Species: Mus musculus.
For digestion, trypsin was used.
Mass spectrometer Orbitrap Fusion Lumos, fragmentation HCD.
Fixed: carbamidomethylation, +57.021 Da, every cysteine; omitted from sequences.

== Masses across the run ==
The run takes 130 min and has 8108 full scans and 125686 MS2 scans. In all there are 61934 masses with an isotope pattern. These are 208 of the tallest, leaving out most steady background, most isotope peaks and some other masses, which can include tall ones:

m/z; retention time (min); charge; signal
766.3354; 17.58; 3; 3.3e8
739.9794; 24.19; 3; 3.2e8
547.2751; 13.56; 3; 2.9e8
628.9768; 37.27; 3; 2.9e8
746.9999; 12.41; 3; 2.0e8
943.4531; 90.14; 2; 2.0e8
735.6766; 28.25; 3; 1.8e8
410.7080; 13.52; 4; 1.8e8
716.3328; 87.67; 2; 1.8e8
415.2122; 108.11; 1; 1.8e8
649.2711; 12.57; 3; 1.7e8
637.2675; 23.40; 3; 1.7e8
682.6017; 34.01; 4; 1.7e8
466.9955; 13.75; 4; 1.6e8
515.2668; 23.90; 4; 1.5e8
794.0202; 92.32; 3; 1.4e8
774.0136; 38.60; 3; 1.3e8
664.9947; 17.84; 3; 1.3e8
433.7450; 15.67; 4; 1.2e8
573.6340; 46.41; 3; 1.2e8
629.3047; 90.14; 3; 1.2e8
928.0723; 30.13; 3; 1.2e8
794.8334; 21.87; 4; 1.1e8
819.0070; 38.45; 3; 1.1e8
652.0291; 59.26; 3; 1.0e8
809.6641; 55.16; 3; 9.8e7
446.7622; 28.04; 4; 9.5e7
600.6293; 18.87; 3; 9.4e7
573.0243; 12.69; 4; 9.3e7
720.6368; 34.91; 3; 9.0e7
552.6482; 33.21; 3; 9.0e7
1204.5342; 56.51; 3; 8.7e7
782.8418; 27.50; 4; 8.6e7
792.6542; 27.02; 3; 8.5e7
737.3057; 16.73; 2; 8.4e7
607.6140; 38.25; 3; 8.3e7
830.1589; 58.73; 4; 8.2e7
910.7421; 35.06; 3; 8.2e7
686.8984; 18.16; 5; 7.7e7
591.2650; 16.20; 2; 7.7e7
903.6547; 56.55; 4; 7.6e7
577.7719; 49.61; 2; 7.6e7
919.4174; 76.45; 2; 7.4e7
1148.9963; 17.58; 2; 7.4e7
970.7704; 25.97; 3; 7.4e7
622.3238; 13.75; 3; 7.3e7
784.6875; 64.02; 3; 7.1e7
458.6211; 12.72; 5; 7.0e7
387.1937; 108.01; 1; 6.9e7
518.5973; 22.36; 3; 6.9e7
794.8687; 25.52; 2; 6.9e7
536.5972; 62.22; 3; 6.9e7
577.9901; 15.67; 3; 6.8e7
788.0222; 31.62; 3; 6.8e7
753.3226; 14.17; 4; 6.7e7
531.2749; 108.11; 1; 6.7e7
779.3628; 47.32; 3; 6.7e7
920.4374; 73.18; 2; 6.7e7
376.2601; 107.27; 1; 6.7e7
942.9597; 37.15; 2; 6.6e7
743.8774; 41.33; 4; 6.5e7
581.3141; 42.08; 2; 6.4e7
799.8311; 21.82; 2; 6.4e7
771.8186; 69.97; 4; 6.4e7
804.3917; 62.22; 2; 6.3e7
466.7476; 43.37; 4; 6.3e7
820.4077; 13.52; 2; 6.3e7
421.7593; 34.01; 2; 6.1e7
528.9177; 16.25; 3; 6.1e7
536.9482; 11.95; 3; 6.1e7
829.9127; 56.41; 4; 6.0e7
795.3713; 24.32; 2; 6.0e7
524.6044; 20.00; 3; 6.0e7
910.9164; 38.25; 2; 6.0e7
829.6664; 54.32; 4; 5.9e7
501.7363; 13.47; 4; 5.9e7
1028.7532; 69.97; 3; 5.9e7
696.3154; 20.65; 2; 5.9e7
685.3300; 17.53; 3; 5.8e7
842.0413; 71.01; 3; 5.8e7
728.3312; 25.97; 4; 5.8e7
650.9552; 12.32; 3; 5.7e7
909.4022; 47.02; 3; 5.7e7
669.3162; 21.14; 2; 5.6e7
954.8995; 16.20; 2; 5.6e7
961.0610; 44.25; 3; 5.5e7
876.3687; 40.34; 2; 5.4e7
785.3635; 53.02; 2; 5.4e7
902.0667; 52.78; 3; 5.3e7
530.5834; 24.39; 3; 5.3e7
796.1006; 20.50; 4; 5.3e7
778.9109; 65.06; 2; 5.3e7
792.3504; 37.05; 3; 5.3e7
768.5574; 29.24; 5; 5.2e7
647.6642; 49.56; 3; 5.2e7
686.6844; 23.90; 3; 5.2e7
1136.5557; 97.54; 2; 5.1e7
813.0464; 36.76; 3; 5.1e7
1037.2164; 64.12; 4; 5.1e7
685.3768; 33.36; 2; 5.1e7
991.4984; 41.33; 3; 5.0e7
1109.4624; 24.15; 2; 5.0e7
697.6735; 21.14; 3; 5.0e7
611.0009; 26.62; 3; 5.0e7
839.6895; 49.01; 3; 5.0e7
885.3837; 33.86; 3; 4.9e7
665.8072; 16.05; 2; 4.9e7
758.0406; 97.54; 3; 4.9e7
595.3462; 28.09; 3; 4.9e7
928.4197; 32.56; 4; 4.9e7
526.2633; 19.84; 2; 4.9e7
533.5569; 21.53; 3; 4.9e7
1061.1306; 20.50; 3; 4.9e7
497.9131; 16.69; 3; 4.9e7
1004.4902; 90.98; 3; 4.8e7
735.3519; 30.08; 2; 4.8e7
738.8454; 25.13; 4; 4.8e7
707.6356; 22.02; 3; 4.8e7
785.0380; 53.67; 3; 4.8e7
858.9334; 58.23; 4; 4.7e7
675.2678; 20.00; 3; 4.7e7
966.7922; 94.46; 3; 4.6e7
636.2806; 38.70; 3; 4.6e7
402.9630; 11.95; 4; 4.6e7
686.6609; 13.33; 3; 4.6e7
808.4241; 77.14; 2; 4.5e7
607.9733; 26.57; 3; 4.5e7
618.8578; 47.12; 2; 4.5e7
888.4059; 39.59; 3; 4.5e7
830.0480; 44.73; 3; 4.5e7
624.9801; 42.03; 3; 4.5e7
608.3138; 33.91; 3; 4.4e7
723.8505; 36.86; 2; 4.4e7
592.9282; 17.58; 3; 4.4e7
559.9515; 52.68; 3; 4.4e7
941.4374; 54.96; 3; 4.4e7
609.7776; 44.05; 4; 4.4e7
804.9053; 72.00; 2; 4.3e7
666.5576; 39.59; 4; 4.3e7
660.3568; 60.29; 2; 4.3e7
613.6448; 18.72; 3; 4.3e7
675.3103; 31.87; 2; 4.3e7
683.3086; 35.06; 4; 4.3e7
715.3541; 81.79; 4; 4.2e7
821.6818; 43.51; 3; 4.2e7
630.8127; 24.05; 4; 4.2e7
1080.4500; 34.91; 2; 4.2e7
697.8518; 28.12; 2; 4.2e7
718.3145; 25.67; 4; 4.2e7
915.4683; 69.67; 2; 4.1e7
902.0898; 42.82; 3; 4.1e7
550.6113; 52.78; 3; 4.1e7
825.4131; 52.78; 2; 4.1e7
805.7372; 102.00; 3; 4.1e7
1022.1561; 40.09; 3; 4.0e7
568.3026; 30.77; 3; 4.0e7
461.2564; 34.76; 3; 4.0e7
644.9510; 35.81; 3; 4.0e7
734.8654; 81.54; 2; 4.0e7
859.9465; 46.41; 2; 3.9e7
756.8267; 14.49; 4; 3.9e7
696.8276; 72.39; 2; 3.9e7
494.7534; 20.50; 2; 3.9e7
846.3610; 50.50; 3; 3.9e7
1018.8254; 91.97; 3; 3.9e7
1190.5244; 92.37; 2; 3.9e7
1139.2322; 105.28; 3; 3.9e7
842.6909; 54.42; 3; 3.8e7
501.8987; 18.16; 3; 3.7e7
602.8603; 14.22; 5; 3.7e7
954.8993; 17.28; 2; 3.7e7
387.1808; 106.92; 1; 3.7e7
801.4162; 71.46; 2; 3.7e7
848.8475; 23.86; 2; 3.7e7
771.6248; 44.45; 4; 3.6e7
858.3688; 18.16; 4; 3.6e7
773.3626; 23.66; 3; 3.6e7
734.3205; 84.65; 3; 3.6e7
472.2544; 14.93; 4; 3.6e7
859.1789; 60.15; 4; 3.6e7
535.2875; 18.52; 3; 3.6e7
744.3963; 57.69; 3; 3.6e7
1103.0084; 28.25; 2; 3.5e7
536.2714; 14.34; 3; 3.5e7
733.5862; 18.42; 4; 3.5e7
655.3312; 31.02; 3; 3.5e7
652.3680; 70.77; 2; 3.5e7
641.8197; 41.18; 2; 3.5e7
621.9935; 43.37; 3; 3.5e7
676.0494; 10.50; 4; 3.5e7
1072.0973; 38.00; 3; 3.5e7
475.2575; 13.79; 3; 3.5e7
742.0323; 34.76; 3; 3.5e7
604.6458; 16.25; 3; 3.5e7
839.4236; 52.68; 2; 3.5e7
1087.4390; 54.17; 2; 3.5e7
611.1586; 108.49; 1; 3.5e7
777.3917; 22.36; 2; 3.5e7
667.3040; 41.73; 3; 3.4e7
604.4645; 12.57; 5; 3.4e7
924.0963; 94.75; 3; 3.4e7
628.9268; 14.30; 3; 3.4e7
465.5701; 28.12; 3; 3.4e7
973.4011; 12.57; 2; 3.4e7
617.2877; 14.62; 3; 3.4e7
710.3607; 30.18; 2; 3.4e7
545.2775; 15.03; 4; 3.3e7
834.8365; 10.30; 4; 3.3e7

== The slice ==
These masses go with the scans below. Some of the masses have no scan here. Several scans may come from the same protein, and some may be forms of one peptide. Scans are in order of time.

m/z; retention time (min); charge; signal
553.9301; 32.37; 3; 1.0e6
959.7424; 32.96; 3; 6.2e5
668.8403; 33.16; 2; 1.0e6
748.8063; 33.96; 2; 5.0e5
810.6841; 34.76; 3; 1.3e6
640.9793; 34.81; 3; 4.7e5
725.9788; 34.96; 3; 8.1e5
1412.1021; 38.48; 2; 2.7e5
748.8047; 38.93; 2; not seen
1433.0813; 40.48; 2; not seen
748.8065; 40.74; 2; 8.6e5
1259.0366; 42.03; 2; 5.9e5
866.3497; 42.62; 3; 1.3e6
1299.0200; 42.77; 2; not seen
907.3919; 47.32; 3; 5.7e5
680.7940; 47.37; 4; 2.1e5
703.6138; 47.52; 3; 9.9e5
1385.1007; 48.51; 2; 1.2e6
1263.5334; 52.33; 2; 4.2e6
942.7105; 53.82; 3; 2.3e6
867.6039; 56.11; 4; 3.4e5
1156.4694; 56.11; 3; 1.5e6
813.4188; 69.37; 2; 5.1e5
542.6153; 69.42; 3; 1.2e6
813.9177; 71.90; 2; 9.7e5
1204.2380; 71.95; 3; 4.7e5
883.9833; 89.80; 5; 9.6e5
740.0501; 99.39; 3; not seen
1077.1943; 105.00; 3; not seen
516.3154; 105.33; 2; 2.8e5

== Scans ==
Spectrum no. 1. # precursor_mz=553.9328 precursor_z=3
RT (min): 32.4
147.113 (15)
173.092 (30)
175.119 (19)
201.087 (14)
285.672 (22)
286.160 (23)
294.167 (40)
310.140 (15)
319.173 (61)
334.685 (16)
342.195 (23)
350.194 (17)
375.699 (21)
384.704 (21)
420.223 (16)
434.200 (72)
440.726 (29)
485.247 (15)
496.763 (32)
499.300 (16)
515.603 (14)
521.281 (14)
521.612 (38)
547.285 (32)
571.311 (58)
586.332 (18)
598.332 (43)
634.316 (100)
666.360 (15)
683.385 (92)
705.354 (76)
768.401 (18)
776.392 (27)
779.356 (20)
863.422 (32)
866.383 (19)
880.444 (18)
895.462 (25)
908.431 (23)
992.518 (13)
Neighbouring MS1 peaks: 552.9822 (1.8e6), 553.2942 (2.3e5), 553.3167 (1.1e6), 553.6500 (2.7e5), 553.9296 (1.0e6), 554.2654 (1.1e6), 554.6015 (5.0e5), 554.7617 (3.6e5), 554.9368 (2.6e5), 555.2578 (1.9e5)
Possible peptides:
#1 SRTAS[+79.9663]LTSAASIDGSR: 45%
#2 S[+79.9663]RTASLTSAASIDGSR: 30%
#3 SRT[+79.9663]ASLTSAASIDGSR: 15%
Too few site-determining ions to place the modification firmly.
Source protein: Protein NDRG2 (Ndrg2, Q9QYG0)
Marked peaks for the leading candidate: 173.092 internal TA, 175.119 y1, 319.173 y3, 350.194 b7-H3PO4²⁺, 434.200 y4, 485.247 b5-H3PO4, 547.285 y5, 598.332 b6-H3PO4, 634.316 y6, 705.354 y7, 776.392 y8, 863.422 y9, 866.383 b8-H2O

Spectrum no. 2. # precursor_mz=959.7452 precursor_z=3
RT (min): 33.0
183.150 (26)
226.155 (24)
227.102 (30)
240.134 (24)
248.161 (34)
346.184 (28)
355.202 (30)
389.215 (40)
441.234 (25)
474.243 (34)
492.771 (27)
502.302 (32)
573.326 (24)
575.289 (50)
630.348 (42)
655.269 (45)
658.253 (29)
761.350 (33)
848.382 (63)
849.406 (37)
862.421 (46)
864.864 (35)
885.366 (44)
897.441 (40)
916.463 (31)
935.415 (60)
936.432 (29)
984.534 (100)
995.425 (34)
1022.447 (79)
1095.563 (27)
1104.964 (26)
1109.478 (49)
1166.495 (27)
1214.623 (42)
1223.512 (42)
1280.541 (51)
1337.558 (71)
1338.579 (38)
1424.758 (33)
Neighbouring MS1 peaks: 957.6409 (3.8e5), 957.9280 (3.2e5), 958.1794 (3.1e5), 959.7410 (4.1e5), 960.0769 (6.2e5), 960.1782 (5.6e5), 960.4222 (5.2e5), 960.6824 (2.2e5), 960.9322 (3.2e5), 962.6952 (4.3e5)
Possible peptides:
#1 LQDS[+79.9663]RSLDGLSGACGGGGSSSSGETGAGGGR: 50%
#2 LQDSRS[+79.9663]LDGLSGACGGGGSSSSGETGAGGGR: 40%
Too few site-determining ions to place the modification firmly.
Source protein: BLOC-1-related complex subunit 6 (Borcs6, Q9D6W8)
Marked peaks for the leading candidate: 346.184 y4, 474.243 y6, 575.289 y7, 761.350 y9, 848.382 y10, 897.441 b8-H3PO4, 935.415 y11, 995.425 b8, 1022.447 y12, 1109.478 y13, 1166.495 y14, 1223.512 y15, 1280.541 y16, 1337.558 y17

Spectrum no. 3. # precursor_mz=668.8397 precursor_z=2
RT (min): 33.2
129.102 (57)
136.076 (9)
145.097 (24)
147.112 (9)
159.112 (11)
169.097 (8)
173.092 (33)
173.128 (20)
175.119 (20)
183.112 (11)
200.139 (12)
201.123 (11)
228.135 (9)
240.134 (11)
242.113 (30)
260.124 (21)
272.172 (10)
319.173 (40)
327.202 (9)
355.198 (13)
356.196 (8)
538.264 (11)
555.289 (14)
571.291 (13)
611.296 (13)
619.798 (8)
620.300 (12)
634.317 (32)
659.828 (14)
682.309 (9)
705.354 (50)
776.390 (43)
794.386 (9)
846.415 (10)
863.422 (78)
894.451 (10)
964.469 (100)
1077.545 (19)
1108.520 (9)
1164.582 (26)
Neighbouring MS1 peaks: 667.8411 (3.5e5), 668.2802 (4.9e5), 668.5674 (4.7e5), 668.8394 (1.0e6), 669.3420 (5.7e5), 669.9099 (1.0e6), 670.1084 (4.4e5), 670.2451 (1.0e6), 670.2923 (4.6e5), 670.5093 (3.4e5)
Possible peptides:
#1 TASLTSAASIDGSR: 99%
Source protein: Protein NDRG2 (Ndrg2, Q9QYG0)
Marked peaks: 145.097 a2, 173.092 b2, 173.128 internal SL-CO, 175.119 y1, 183.112 internal SL-H2O, 201.123 internal SL, 242.113 b3-H2O, 260.124 b3, 319.173 y3, 355.198 b4-H2O, 634.317 y6, 659.828 p-H2O²⁺, 705.354 y7, 776.390 y8, 863.422 y9, 964.469 y10, 1077.545 y11, 1164.582 y12

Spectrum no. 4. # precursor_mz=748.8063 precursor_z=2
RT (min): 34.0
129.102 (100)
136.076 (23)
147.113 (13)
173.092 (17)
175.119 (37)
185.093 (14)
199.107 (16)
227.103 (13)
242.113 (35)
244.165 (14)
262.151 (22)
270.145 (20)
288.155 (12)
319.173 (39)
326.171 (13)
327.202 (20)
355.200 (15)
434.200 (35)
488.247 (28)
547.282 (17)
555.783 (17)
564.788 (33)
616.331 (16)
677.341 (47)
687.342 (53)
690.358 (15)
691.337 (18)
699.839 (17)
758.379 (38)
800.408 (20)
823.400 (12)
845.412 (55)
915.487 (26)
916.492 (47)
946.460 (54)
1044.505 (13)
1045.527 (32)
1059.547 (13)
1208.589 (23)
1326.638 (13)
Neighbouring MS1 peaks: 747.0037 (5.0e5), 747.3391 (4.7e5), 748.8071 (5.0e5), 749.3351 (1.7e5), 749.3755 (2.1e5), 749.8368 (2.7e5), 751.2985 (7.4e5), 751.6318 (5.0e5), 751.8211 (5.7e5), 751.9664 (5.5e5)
Relative to scan 3, the neutral mass is about 159.93 Da heavier. Recurring here: scan 3's b2, y1 and y3.
Possible peptides:
#1 TAS[+79.9663]LTSAAS[+79.9663]IDGSR: 95%
Source protein: Protein NDRG2 (Ndrg2, Q9QYG0)
Marked peaks: 173.092 b2, 175.119 y1, 242.113 b3-H3PO4, 262.151 y2, 319.173 y3, 355.200 b4-H3PO4, 434.200 y4, 547.282 y5, 687.342 y7-H3PO4, 758.379 y8-H3PO4, 845.412 y9-H3PO4, 946.460 y10-H3PO4, 1059.547 y11-H3PO4

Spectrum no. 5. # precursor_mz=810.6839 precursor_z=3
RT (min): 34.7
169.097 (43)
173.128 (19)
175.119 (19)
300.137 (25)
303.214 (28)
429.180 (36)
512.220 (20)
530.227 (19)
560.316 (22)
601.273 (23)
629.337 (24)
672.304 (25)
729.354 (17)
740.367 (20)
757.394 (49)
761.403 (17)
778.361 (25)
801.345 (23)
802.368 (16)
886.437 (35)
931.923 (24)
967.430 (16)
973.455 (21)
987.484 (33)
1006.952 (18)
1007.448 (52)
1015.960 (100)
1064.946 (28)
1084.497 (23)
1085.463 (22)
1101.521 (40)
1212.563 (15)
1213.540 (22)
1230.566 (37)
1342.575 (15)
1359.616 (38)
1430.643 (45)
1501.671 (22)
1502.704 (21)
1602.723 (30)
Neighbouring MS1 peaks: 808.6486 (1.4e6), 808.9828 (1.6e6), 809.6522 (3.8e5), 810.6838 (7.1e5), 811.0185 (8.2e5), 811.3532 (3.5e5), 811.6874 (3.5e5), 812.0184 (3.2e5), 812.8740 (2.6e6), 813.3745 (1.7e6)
Possible peptides:
#1 [+42.0106]-MKPAMETAAEENTEQS[+79.9663]QERK: 99%
Source protein: Neuronal membrane glycoprotein M6-b (Gpm6b, P35803)
Marked peaks: 169.097 internal PA, 300.137 internal PAM, 303.214 y2, 429.180 internal PAME, 530.227 internal PAMET, 560.316 y4, 629.337 y5-H3PO4, 757.394 y6-H3PO4, 886.437 y7-H3PO4, 967.430 y17-H3PO4²⁺, 973.455 b9, 987.484 y8-H3PO4, 1015.960 y18-H3PO4²⁺, 1064.946 y18²⁺, 1085.463 y8, 1101.521 y9-H3PO4, 1230.566 y10-H3PO4, 1359.616 y11-H3PO4, 1430.643 y12-H3PO4, 1602.723 y14-H3PO4

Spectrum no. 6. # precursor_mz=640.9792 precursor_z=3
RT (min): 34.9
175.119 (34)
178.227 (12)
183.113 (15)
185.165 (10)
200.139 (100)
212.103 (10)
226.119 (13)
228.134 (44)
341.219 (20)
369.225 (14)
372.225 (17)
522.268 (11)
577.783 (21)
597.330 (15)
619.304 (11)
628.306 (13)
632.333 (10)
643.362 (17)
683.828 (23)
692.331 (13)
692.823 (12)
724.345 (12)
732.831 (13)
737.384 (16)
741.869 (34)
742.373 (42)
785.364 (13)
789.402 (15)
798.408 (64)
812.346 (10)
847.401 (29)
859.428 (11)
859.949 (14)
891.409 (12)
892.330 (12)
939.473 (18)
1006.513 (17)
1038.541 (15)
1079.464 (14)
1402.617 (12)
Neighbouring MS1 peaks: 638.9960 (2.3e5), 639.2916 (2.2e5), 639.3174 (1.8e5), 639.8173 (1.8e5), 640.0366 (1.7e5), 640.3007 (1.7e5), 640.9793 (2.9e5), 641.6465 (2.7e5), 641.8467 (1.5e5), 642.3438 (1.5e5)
Possible peptides:
#1 NILVQTPESES[+79.9663]PQSRR: 50%
#2 NILVQTPES[+79.9663]ESPQSRR: 30%
Too few site-determining ions to place the modification firmly.
Source protein: E3 ubiquitin-protein ligase TRIM9 (Trim9, Q8C7M3)
Marked peaks for the leading candidate: 175.119 y1, 200.139 a2, 226.119 internal PQ, 228.134 b2, 341.219 b3, 577.783 y10-H3PO4²⁺, 628.306 y11-H3PO4²⁺, 643.362 y5, 692.331 y12-H3PO4²⁺, 741.869 y13-H3PO4²⁺, 742.373 y13-H3PO4²⁺ 13C, 798.408 y14-H3PO4²⁺, 847.401 y14²⁺

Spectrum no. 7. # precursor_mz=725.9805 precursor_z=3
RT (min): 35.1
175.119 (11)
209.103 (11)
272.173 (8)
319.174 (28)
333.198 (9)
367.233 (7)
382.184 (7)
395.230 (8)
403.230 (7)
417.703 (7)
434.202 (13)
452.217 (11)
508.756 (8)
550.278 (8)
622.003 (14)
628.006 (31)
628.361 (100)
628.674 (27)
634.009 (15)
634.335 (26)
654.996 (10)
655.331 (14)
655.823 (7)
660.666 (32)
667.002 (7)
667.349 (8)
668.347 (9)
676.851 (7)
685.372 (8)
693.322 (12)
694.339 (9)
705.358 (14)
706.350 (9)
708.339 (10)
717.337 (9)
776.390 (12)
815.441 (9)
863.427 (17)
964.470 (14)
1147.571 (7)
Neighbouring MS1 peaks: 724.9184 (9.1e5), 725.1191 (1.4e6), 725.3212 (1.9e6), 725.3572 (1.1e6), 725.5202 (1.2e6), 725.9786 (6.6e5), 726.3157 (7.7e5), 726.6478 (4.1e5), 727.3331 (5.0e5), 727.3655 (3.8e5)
Possible peptides:
#1 LS[+79.9663]RS[+79.9663]RTAS[+79.9663]LTSAASIDGSR: 30%
#2 LS[+79.9663]RSRT[+79.9663]AS[+79.9663]LTSAASIDGSR: 25%
#3 LSRS[+79.9663]RT[+79.9663]AS[+79.9663]LTSAASIDGSR: 25%
Too few site-determining ions to place the modification firmly.
Source protein: Protein NDRG2 (Ndrg2, Q9QYG0)
Marked peaks for the leading candidate: 175.119 y1, 319.174 y3, 382.184 b6-H3PO4²⁺, 417.703 b7-H3PO4²⁺, 434.202 y4, 693.322 p-H3PO4³⁺, 705.358 y7, 776.390 y8, 863.427 y9, 964.470 y10

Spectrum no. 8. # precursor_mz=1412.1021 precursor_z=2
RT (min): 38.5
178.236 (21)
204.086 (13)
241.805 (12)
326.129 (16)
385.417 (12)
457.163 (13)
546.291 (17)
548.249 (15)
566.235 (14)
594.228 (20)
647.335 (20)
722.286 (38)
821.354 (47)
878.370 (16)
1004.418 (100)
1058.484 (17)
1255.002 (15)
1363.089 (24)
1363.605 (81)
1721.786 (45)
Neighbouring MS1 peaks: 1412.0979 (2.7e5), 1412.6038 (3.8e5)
Possible peptides:
#1 GMHMHQVGGS[+79.9663]PPASSTSSCSLTNDVAK: 85%
Source protein: Regulatory-associated protein of mTOR (Rptor, Q8K4Q0)
Marked peaks: 326.129 b3, 457.163 b4, 546.291 y5, 566.235 a5, 594.228 b5, 647.335 y6, 722.286 b6, 821.354 b7, 878.370 b8, 1004.418 b10-H3PO4, 1363.089 p-H3PO4²⁺, 1721.786 y17

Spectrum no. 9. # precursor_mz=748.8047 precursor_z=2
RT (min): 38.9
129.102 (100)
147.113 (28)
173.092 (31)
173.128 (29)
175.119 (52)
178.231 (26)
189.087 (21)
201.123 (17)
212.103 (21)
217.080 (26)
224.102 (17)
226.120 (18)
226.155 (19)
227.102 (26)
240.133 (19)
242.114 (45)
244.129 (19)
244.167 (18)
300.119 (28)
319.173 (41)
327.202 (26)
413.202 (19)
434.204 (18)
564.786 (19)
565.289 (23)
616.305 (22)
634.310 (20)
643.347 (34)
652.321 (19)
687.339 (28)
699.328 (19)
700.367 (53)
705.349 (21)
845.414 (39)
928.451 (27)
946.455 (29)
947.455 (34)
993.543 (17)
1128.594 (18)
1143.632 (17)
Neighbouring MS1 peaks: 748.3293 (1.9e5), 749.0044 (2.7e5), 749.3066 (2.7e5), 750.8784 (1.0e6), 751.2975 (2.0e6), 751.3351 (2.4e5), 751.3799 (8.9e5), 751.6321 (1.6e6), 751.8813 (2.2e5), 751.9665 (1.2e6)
Same precursor as scan 4, but 5 min later. A modification may sit on another residue here, which would move the fragments between the two sites. The peaks in common include that scan's b2, y1, y3 and y4.
Possible peptides:
#1 TAS[+79.9663]LTS[+79.9663]AASIDGSR: 55%
#2 TAS[+79.9663]LTSAAS[+79.9663]IDGSR: 40%
Too few site-determining ions to place the modification firmly.
Source protein: Protein NDRG2 (Ndrg2, Q9QYG0)
Marked peaks for the leading candidate: 173.092 b2, 175.119 y1, 242.114 b3-H3PO4, 319.173 y3, 434.204 y4, 616.305 y6-H2O, 634.310 y6, 687.339 y7-H2O, 705.349 y7, 845.414 y9-H3PO4, 946.455 y10-H3PO4, 947.455 y10-H3PO4 13C

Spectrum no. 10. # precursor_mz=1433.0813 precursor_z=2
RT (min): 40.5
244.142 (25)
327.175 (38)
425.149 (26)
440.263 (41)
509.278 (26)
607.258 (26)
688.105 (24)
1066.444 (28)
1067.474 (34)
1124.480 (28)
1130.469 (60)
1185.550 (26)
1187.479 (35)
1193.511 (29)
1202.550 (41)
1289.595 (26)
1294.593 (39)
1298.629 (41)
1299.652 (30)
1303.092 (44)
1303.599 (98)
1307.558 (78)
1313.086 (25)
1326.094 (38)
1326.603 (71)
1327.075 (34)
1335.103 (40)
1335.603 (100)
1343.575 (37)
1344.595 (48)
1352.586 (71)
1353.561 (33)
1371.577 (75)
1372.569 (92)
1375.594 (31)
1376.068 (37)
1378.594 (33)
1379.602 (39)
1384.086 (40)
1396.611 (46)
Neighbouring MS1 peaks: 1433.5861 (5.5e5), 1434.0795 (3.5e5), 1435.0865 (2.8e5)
Possible peptides:
#1 S[+79.9663]RTLS[+79.9663]QSSESGTLPSGPPGHTM[+15.9949]EVSC: 20%
#2 S[+79.9663]RTLSQSSESGT[+79.9663]LPSGPPGHTM[+15.9949]EVSC: 15%
#3 S[+79.9663]RTLSQSS[+79.9663]ESGTLPSGPPGHTM[+15.9949]EVSC: 5%
#4 S[+79.9663]RTLSQSSES[+79.9663]GTLPSGPPGHTM[+15.9949]EVSC: 5%
Too few site-determining ions to place the modification firmly.
Source protein: Protein NDRG2 (Ndrg2, Q9QYG0), if the peptide is right
Marked peaks for the leading candidate: 327.175 b3-H3PO4, 425.149 b3, 440.263 b4-H3PO4, 607.258 b5-H3PO4, 1130.469 y10, 1187.479 y11, 1353.561 y13-H2O, 1371.577 y13, 1372.569 y13 13C, 1384.086 p-H3PO4²⁺, 1396.611 b13-H3PO4

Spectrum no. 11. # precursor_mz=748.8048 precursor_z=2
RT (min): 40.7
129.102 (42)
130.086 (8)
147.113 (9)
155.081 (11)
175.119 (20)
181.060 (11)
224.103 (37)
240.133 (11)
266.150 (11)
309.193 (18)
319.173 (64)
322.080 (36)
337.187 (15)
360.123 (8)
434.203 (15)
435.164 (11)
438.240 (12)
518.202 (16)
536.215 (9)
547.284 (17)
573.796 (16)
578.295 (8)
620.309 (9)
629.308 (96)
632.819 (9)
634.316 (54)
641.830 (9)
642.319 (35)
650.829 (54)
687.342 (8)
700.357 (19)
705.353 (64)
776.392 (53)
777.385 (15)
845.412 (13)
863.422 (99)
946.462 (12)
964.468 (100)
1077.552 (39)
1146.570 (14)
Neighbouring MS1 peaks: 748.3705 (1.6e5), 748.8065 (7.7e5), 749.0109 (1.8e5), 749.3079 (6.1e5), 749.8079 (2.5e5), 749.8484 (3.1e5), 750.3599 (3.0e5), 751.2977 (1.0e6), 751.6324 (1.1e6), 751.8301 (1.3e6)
Same precursor as scan 4, but 7 min later. A modification may sit on another residue here, which would move the fragments between the two sites. Recurring here: scan 4's y1, y3, y4 and y5.
Possible peptides:
#1 T[+79.9663]AS[+79.9663]LTSAASIDGSR: 99%
Source protein: Protein NDRG2 (Ndrg2, Q9QYG0)
Marked peaks: 155.081 b2-H3PO4, 175.119 y1, 319.173 y3, 322.080 b3-H3PO4, 434.203 y4, 435.164 b4-H3PO4, 536.215 b5-H3PO4, 547.284 y5, 573.796 y12-H3PO4²⁺, 634.316 y6, 687.342 y7-H2O, 705.353 y7, 776.392 y8, 845.412 y9-H2O, 863.422 y9, 946.462 y10-H2O, 964.468 y10, 1077.552 y11, 1146.570 y12-H3PO4

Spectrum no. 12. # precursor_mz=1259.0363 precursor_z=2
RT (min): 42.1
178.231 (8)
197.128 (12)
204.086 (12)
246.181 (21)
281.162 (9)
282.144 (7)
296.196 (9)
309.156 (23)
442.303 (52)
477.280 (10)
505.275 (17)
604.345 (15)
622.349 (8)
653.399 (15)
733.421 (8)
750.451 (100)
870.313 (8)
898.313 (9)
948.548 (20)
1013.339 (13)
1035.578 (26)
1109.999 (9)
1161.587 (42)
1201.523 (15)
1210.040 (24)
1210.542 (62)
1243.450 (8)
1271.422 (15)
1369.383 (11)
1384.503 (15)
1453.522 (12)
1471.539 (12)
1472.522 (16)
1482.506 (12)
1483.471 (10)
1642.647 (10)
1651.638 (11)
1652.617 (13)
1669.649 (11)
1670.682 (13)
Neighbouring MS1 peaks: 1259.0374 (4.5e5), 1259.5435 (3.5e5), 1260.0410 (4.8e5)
Possible peptides:
#1 S[+79.9663]NSQCDSHDEEISPTPPNPVVK: 50%
#2 SNSQCDS[+79.9663]HDEEISPTPPNPVVK: 20%
#3 SNS[+79.9663]QCDSHDEEISPTPPNPVVK: 20%
Too few site-determining ions to place the modification firmly.
Source protein: cAMP-dependent protein kinase type I-beta regulatory subunit (Prkar1b, P12849)
Marked peaks for the leading candidate: 197.128 internal PV, 246.181 y2, 296.196 internal PVV, 309.156 internal PPN, 442.303 y4, 505.275 internal PPNPV, 604.345 internal PPNPVV, 653.399 y6, 733.421 y7-NH3, 750.451 y7, 898.313 b8-H3PO4, 948.548 y9, 1013.339 b9-H3PO4, 1035.578 y10, 1109.999 y20-NH3²⁺, 1210.040 p-H3PO4²⁺, 1210.542 p-H3PO4²⁺ 13C, 1271.422 b11-H3PO4, 1369.383 b11, 1384.503 b12-H3PO4, 1471.539 b13-H3PO4, 1669.649 b15-H3PO4

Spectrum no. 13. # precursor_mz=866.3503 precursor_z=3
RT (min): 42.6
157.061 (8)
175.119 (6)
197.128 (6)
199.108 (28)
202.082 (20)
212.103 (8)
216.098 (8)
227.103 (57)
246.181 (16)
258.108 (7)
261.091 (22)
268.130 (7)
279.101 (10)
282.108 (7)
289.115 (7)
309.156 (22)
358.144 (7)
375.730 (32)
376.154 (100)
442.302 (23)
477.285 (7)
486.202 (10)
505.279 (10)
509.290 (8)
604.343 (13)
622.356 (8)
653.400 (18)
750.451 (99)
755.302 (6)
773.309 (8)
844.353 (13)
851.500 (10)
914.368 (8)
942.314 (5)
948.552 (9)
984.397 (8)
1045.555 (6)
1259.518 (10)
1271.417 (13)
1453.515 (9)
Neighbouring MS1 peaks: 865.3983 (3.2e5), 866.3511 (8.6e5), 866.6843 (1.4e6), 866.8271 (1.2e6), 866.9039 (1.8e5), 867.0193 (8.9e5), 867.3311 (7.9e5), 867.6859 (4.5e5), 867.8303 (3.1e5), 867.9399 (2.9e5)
Possible peptides:
#1 SNSQCDS[+79.9663]HDEEIS[+79.9663]PTPPNPVVK: 75%
#2 SNS[+79.9663]QCDSHDEEIS[+79.9663]PTPPNPVVK: 15%
Too few site-determining ions to place the modification firmly.
Source protein: cAMP-dependent protein kinase type I-beta regulatory subunit (Prkar1b, P12849)
Marked peaks for the leading candidate: 202.082 b2, 246.181 y2, 289.115 b3, 309.156 internal PPN, 375.730 y7²⁺, 442.302 y4, 505.279 internal PPNPV, 509.290 y10-H3PO4²⁺, 604.343 internal PPNPVV, 653.400 y6, 750.451 y7, 851.500 y8, 948.552 y9, 1271.417 b11-H3PO4

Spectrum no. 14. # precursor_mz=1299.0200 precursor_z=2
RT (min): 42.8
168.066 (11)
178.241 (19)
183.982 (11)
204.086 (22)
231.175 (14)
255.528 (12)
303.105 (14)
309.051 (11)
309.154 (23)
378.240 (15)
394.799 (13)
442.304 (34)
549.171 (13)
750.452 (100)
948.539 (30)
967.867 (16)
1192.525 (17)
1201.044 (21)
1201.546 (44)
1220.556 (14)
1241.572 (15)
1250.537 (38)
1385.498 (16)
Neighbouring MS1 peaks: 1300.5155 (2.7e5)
Possible peptides:
#1 S[+79.9663]NSQCDSHDEEIS[+79.9663]PTPPNPVVK: 25%
#2 SNS[+79.9663]QCDSHDEEIS[+79.9663]PTPPNPVVK: 10%
#3 SNSQCDS[+79.9663]HDEEIS[+79.9663]PTPPNPVVK: 10%
Too few site-determining ions to place the modification firmly.
Source protein: cAMP-dependent protein kinase type I-beta regulatory subunit (Prkar1b, P12849), if the peptide is right
Marked peaks for the leading candidate: 309.154 internal PPN, 442.304 y4, 750.452 y7, 948.539 y9

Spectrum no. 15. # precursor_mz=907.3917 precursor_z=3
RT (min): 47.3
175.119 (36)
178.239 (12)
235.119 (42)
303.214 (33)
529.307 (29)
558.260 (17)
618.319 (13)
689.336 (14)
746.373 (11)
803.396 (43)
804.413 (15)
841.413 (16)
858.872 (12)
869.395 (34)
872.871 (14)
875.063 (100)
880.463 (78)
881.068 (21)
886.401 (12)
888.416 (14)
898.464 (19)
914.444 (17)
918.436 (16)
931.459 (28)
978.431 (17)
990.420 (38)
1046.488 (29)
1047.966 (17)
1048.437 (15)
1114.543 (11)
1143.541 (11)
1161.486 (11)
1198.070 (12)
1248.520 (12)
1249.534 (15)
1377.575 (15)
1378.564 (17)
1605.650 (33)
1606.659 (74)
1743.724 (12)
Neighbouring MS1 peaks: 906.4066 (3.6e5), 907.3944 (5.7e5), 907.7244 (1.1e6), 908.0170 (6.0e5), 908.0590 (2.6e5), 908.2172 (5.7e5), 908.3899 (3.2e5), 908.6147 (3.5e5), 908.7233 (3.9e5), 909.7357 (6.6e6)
Possible peptides:
#1 [+42.0106]-SSLREEMDEEELDHPNAS[+79.9663]PEKR: 90%
Source protein: Isoform 2 of Putative pre-mRNA-splicing factor ATP-dependent RNA helicase DHX32 (Dhx32, Q8BZS9-2)
Marked peaks: 175.119 y1, 303.214 y2, 529.307 y4, 558.260 y9²⁺, 880.463 y8-H3PO4, 978.431 y8, 990.420 b8, 1248.520 b10, 1249.534 b10 13C, 1605.650 b13

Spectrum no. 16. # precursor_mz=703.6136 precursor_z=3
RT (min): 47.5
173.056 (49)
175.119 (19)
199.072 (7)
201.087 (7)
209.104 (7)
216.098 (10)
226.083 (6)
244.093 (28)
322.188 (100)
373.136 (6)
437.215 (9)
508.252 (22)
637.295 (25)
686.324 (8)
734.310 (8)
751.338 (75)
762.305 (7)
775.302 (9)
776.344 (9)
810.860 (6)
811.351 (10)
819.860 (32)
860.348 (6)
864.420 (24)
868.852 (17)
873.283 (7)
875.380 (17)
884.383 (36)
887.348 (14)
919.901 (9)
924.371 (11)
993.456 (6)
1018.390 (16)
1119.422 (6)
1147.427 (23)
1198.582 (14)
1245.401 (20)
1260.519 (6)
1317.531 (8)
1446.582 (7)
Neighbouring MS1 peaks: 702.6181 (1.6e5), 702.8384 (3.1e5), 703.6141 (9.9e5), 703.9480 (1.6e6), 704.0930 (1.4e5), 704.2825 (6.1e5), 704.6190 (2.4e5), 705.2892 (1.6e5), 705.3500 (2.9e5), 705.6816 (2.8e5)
Possible peptides:
#1 DGAESSRDS[+79.9663]MEINEADFR: 60%
#2 DGAESS[+79.9663]RDSMEINEADFR: 35%
Too few site-determining ions to place the modification firmly.
Source protein: Brefeldin A-inhibited guanine nucleotide-exchange protein 3 (Arfgef3, Q3UGY8)
Marked peaks for the leading candidate: 173.056 b2, 175.119 y1, 201.087 internal AE, 216.098 a3, 226.083 b3-H2O, 244.093 b3, 322.188 y2, 373.136 b4, 437.215 y3, 508.252 y4, 637.295 y5, 734.310 y6-NH3, 751.338 y6, 776.344 y13-H3PO4²⁺, 819.860 y14-H3PO4²⁺, 864.420 y7, 868.852 y14²⁺, 884.383 y15-H3PO4²⁺, 887.348 b9-H3PO4, 919.901 y16-H3PO4²⁺, 924.371 y15-H2O²⁺, 993.456 y8, 1018.390 b10-H3PO4, 1147.427 b11-H3PO4, 1245.401 b11, 1260.519 b12-H3PO4

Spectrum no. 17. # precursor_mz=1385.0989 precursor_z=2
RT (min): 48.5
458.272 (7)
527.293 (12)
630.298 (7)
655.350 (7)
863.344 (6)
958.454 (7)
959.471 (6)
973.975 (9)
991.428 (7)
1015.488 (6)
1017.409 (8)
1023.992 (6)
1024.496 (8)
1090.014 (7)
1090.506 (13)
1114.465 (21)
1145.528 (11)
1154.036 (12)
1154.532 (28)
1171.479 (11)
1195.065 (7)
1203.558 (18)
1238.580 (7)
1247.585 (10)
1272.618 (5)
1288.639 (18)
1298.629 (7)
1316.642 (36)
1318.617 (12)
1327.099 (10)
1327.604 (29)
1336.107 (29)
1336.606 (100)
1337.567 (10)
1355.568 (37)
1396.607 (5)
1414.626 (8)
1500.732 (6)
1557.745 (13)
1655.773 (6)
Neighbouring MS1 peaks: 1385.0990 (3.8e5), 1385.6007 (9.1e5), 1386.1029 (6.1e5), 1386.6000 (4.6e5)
Possible peptides:
#1 SRTLS[+79.9663]QSSESGTLPSGPPGHTMEVSC: 60%
#2 SRTLSQSS[+79.9663]ESGTLPSGPPGHTMEVSC: 10%
#3 SRTLSQS[+79.9663]SESGTLPSGPPGHTMEVSC: 5%
#4 S[+79.9663]RTLSQSSESGTLPSGPPGHTMEVSC: 5%
Too few site-determining ions to place the modification firmly.
Source protein: Protein NDRG2 (Ndrg2, Q9QYG0), if the peptide is right
Marked peaks for the leading candidate: 458.272 b4, 527.293 b5-H3PO4, 655.350 b6-H3PO4, 863.344 y7, 958.454 b9-H3PO4, 1017.409 y9, 1023.992 b21-H3PO4²⁺, 1024.496 b21-H3PO4²⁺ 13C, 1114.465 y10, 1154.036 b23-H3PO4²⁺, 1154.532 b23-H3PO4²⁺ 13C, 1171.479 y11, 1203.558 b12-H3PO4, 1316.642 b13-H3PO4, 1336.107 p-H3PO4²⁺, 1337.567 y13-H2O, 1355.568 y13, 1396.607 b13-H2O, 1414.626 b13, 1500.732 b15-H3PO4, 1557.745 b16-H3PO4

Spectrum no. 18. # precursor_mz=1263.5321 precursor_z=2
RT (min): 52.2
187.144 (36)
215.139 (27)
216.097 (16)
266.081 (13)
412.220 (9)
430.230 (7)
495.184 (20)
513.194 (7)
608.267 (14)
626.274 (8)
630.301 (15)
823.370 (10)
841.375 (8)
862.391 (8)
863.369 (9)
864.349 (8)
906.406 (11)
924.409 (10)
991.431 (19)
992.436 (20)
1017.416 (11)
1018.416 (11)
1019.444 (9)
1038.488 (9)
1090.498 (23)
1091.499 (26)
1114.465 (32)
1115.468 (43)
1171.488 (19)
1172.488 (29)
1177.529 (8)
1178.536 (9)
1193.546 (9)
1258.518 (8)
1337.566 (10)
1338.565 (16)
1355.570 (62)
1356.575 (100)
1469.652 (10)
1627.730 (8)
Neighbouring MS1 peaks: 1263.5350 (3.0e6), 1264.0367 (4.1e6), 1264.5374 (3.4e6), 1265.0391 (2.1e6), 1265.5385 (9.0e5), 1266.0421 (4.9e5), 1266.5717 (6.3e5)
Possible peptides:
#1 TLSQSSES[+79.9663]GTLPSGPPGHTMEVSC: 30%
#2 TLSQSSESGT[+79.9663]LPSGPPGHTMEVSC: 20%
#3 TLSQSS[+79.9663]ESGTLPSGPPGHTMEVSC: 20%
#4 TLSQS[+79.9663]SESGTLPSGPPGHTMEVSC: 15%
Too few site-determining ions to place the modification firmly.
Source protein: Protein NDRG2 (Ndrg2, Q9QYG0)
Marked peaks for the leading candidate: 187.144 a2, 215.139 b2, 266.081 y2, 412.220 b4-H2O, 430.230 b4, 1017.416 y9, 1018.416 y9 13C, 1114.465 y10, 1115.468 y10 13C, 1171.488 b11, 1258.518 y12, 1337.566 b13-H2O, 1355.570 b13, 1356.575 b13 13C

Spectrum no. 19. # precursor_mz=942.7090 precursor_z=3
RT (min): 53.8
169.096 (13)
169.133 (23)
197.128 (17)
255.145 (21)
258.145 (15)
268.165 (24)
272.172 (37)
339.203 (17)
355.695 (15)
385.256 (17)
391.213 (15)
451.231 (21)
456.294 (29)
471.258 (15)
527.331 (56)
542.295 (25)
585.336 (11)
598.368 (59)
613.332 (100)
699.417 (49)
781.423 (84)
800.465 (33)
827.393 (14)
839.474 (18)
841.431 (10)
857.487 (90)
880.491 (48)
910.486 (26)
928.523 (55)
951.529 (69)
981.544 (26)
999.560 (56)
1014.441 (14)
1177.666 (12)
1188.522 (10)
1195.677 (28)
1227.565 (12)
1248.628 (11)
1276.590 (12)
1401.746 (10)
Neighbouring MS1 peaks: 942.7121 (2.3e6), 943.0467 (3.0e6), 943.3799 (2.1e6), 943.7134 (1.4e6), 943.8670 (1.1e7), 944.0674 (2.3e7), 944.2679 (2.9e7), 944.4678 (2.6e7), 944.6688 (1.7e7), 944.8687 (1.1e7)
Possible peptides:
#1 [+42.0106]-AS[+79.9663]PSCFHSEDEDSLKGCEMYVQK: 25%
#2 [+42.0106]-ASPSCFHSEDEDS[+79.9663]LKGCEMYVQK: 15%
#3 [+42.0106]-ASPS[+79.9663]CFHSEDEDSLKGCEMYVQK: 10%
#4 [+42.0106]-ASPSCFHS[+79.9663]EDEDSLKGCEMYVQK: 5%
Too few site-determining ions to place the modification firmly.
Source protein: cAMP-dependent protein kinase type I-beta regulatory subunit (Prkar1b, P12849), if the peptide is right
Marked peaks for the leading candidate: 258.145 y2-NH3, 1014.441 y8

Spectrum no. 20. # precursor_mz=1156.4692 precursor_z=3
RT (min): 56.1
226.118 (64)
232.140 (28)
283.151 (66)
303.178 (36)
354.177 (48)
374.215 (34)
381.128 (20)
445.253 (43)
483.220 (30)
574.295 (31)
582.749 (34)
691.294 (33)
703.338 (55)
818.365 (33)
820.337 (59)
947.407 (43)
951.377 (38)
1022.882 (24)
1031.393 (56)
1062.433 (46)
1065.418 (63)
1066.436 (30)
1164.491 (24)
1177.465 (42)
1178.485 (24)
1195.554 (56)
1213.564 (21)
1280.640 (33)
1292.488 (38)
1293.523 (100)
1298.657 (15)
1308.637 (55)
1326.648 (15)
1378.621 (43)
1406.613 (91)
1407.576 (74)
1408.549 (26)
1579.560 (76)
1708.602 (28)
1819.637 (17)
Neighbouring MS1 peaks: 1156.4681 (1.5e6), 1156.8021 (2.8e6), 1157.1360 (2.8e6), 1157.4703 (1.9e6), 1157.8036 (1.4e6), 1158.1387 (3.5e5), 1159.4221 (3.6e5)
Possible peptides:
#1 RGS[+79.9663]PGGVEMNVELPQQEGDDDDDEDEEAAAGR: 99%
Source protein: BLOC-1-related complex subunit 6 (Borcs6, Q9D6W8)
Marked peaks: 226.118 internal PQ, 232.140 y2, 283.151 b3-H3PO4, 303.178 y3, 354.177 internal PQQ, 374.215 y4, 381.128 b3, 445.253 y5, 483.220 internal PQQE, 574.295 y6, 582.749 b11²⁺, 691.294 b7, 703.338 y7, 818.365 y8, 820.337 b8, 947.407 y9, 951.377 b9, 1022.882 y19-NH3²⁺, 1031.393 y19²⁺, 1062.433 y10, 1065.418 b10, 1164.491 b11, 1177.465 y11, 1195.554 b12-H3PO4, 1292.488 y12, 1293.523 b12, 1308.637 b13-H3PO4, 1378.621 a13, 1406.613 b13, 1579.560 y15, 1708.602 y16, 1819.637 y17-NH3

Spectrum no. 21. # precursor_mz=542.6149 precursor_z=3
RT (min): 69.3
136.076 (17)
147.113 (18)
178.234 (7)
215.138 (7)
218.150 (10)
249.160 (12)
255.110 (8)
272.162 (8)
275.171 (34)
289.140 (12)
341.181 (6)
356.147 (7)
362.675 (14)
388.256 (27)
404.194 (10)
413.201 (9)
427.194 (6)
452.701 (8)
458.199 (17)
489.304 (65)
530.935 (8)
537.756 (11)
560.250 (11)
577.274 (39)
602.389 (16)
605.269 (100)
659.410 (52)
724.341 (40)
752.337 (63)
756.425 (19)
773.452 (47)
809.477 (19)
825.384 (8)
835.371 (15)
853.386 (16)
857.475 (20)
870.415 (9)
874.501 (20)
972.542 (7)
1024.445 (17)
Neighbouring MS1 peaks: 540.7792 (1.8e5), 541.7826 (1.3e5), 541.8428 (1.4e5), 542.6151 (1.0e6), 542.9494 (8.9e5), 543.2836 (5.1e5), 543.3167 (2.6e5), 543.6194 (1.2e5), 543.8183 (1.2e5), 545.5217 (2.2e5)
Possible peptides:
#1 DREGFFTNGLTLGAK: 99%
Source protein: Profilin-2 (Pfn2, Q9JJV2)
Marked peaks: 147.113 y1, 215.138 internal LT, 218.150 y2, 255.110 b2-NH3, 272.162 internal GLT, 275.171 y3, 388.256 y4, 427.194 b7²⁺, 458.199 b4, 489.304 y5, 577.274 a5, 602.389 y6, 605.269 b5, 659.410 y7, 724.341 a6, 752.337 b6, 756.425 y8-NH3, 773.452 y8, 825.384 a7, 835.371 b7-H2O, 853.386 b7, 857.475 y9-NH3, 874.501 y9, 1024.445 b9

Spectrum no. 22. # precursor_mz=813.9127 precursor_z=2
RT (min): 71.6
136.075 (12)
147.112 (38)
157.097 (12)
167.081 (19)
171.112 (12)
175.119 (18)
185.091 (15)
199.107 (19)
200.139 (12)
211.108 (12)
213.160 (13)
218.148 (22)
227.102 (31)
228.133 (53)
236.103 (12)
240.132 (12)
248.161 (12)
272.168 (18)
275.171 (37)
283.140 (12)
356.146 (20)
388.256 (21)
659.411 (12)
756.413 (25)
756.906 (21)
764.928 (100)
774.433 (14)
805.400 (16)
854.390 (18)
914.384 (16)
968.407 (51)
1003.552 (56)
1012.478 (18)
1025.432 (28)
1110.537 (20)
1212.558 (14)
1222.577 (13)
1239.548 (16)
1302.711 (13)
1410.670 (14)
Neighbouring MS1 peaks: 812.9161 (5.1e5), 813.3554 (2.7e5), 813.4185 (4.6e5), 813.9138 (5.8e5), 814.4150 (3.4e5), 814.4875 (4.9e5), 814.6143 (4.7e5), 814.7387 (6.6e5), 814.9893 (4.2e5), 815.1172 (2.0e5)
Against scan 21, this peptide measures about 0.99 Da heavier. Shared peaks include scan 21's y1, y2, y3, y4 and y7. Shifted by that mass: that scan's b9 to 1025.432, y8 to 774.433.
Possible peptides:
#1 DREGFFTN[+0.9840]GLTLGAK: 99%
Source protein: Profilin-2 (Pfn2, Q9JJV2)
Marked peaks: 147.112 y1, 200.139 y2-H2O, 218.148 y2, 275.171 y3, 388.256 y4, 659.411 y7, 756.413 y8-H2O, 774.433 y8, 805.400 p-NH3²⁺, 968.407 b8, 1025.432 b9, 1239.548 b11

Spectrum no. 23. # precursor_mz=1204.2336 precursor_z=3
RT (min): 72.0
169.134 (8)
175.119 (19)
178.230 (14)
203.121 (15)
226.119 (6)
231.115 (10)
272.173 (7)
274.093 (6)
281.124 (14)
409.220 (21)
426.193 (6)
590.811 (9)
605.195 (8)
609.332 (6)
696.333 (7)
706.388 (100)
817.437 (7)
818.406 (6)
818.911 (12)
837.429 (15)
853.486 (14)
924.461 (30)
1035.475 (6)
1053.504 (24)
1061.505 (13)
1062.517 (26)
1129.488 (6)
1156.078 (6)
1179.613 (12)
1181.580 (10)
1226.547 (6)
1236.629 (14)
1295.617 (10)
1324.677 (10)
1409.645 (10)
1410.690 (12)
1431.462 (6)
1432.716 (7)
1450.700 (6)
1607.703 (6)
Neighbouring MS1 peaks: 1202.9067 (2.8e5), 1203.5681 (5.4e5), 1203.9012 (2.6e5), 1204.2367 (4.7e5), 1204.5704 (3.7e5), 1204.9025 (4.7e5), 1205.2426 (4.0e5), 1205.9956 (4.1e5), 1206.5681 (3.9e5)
Possible peptides:
#1 VMLPNS[+79.9663]PEALGQATPGTSSGPGASSGPGGDHSELIVR: 40%
#2 VMLPNSPEALGQAT[+79.9663]PGTSSGPGASSGPGGDHSELIVR: 20%
Too few site-determining ions to place the modification firmly.
Source protein: Elongation factor 1-delta (Eef1d, Q91VK2), if the peptide is right
Marked peaks for the leading candidate: 175.119 y1, 203.121 a2, 226.119 internal PGA, 231.115 b2, 605.195 internal PNS[+79.9663]PE, 818.406 y17²⁺, 818.911 y17²⁺ 13C, 853.486 y7, 1061.505 y23²⁺, 1179.613 y11, 1236.629 y12, 1410.690 y14

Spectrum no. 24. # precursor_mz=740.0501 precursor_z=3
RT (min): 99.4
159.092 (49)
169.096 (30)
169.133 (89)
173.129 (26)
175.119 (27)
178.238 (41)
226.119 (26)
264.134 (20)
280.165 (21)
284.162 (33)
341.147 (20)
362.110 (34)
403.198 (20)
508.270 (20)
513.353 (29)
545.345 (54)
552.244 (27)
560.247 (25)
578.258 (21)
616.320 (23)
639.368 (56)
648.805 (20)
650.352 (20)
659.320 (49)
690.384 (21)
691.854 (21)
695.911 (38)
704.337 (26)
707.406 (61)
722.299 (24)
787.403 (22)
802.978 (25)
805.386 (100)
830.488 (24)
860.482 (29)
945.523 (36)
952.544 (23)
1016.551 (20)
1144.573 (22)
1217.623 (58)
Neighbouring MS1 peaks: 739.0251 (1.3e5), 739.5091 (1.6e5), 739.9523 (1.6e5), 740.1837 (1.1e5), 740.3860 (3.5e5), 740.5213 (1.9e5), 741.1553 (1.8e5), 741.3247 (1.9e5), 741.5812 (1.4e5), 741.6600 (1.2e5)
Possible peptides:
#1 LPS[+79.9663]LSVQPVSNADWVWLVK: 85%
Source protein: Brefeldin A-inhibited guanine nucleotide-exchange protein 3 (Arfgef3, Q3UGY8)
Marked peaks: 159.092 imm. W, 226.119 internal QP, 280.165 b3-H3PO4, 284.162 internal PVS, 545.345 y4, 560.247 b5-H2O, 578.258 b5, 650.352 y11-NH3²⁺, 659.320 b6-H2O, 707.406 b7-H3PO4, 805.386 b7, 830.488 y6, 945.523 y7, 1016.551 y8, 1217.623 y10

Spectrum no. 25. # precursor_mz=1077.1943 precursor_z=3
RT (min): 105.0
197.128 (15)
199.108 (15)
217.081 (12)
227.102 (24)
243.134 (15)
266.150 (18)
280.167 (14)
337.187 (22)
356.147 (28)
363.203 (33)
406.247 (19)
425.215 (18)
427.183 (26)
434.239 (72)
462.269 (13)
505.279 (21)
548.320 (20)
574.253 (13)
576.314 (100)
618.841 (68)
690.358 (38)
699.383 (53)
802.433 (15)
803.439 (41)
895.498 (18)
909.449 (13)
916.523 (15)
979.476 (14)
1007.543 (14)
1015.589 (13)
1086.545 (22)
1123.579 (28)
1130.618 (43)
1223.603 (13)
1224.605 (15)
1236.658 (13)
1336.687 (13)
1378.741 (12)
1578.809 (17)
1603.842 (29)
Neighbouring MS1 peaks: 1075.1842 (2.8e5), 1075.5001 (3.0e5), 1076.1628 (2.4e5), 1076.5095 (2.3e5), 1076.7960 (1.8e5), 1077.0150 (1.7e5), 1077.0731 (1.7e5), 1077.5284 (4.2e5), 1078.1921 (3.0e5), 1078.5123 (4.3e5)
Possible peptides:
#1 GGGGGGS[+79.9663]PGPTAGPEPLSLPGILHFIQHEWAR: 50%
#2 GGGGGGSPGPT[+79.9663]AGPEPLSLPGILHFIQHEWAR: 5%
#3 GGGGGGSPGPTAGPEPLS[+79.9663]LPGILHFIQHEWAR: 5%
Too few site-determining ions to place the modification firmly.
Source protein: Striatin-4 (Strn4, P58404), if the peptide is right
Marked peaks for the leading candidate: 802.433 y13²⁺, 1007.543 y17²⁺, 1086.545 y8, 1223.603 y9, 1224.605 y9 13C, 1336.687 y10, 1603.842 y13

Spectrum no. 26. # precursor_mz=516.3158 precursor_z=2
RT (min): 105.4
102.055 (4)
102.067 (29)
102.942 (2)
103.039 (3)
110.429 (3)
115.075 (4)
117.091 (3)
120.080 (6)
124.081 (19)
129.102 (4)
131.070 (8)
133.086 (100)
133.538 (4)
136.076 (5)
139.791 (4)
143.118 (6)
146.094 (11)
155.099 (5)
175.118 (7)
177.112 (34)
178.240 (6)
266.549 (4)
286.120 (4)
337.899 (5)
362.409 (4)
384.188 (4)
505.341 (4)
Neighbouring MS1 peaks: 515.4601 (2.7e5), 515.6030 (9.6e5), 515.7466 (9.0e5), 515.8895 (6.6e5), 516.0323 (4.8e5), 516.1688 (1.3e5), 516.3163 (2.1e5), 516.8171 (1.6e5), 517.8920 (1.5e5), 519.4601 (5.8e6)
Possible peptides: unassigned

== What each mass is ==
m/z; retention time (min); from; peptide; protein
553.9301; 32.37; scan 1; SRTAS[+79.9663]LTSAASIDGSR (site uncertain); Ndrg2
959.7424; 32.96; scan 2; LQDS[+79.9663]RSLDGLSGACGGGGSSSSGETGAGGGR (site uncertain); Borcs6
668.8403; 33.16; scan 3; TASLTSAASIDGSR; Ndrg2
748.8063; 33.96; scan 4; TAS[+79.9663]LTSAAS[+79.9663]IDGSR; Ndrg2
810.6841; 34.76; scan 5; [+42.0106]-MKPAMETAAEENTEQS[+79.9663]QERK; Gpm6b
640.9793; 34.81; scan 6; NILVQTPESES[+79.9663]PQSRR (site uncertain); Trim9
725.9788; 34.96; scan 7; LS[+79.9663]RS[+79.9663]RTAS[+79.9663]LTSAASIDGSR (site uncertain); Ndrg2
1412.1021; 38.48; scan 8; GMHMHQVGGS[+79.9663]PPASSTSSCSLTNDVAK; Rptor
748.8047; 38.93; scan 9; TAS[+79.9663]LTS[+79.9663]AASIDGSR (site uncertain); Ndrg2
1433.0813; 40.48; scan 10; S[+79.9663]RTLS[+79.9663]QSSESGTLPSGPPGHTM[+15.9949]EVSC (only a guess); Ndrg2, if the peptide is right
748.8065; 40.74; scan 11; T[+79.9663]AS[+79.9663]LTSAASIDGSR; Ndrg2
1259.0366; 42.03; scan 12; S[+79.9663]NSQCDSHDEEISPTPPNPVVK (site uncertain); Prkar1b
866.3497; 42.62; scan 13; SNSQCDS[+79.9663]HDEEIS[+79.9663]PTPPNPVVK (site uncertain); Prkar1b
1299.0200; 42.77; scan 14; S[+79.9663]NSQCDSHDEEIS[+79.9663]PTPPNPVVK (only a guess); Prkar1b, if the peptide is right
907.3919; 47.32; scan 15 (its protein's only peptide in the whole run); [+42.0106]-SSLREEMDEEELDHPNAS[+79.9663]PEKR; Dhx32 (rests on one peptide)
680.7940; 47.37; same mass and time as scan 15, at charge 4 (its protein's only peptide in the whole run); [+42.0106]-SSLREEMDEEELDHPNAS[+79.9663]PEKR; Dhx32 (rests on one peptide)
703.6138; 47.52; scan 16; DGAESSRDS[+79.9663]MEINEADFR (site uncertain); Arfgef3
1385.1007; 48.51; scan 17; SRTLS[+79.9663]QSSESGTLPSGPPGHTMEVSC (uncertain); Ndrg2, if the peptide is right
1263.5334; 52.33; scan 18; TLSQSSES[+79.9663]GTLPSGPPGHTMEVSC (site uncertain); Ndrg2
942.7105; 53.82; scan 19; [+42.0106]-AS[+79.9663]PSCFHSEDEDSLKGCEMYVQK (only a guess); Prkar1b, if the peptide is right
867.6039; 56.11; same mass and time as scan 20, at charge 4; RGS[+79.9663]PGGVEMNVELPQQEGDDDDDEDEEAAAGR; Borcs6
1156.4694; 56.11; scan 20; RGS[+79.9663]PGGVEMNVELPQQEGDDDDDEDEEAAAGR; Borcs6
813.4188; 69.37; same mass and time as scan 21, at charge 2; DREGFFTNGLTLGAK; Pfn2
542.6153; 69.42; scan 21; DREGFFTNGLTLGAK; Pfn2
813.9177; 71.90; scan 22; DREGFFTN[+0.9840]GLTLGAK; Pfn2
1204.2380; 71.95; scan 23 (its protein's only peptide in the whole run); VMLPNS[+79.9663]PEALGQATPGTSSGPGASSGPGGDHSELIVR (only a guess); Eef1d, if the peptide is right (rests on one peptide)
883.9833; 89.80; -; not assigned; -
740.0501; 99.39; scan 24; LPS[+79.9663]LSVQPVSNADWVWLVK; Arfgef3
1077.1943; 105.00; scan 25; GGGGGGS[+79.9663]PGPTAGPEPLSLPGILHFIQHEWAR (only a guess); Strn4, if the peptide is right
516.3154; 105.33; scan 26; not assigned; -

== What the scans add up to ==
- Scans 1, 3, 4, 7, 9, 11 and 18: 4 peptides of Protein NDRG2 (Ndrg2, Q9QYG0). These scans cover residues 325-343 and 348-371 of its 371 residues. Scans 10 and 17 may belong here too.
- Scans 2 and 20: 2 peptides of BLOC-1-related complex subunit 6 (Borcs6, Q9D6W8). These scans cover residues 128-159 and 168-198 of its 360 residues.
- Scans 16 and 24: 2 peptides of Brefeldin A-inhibited guanine nucleotide-exchange protein 3 (Arfgef3, Q3UGY8). These scans cover residues 463-480 and 1879-1897 of its 2170 residues.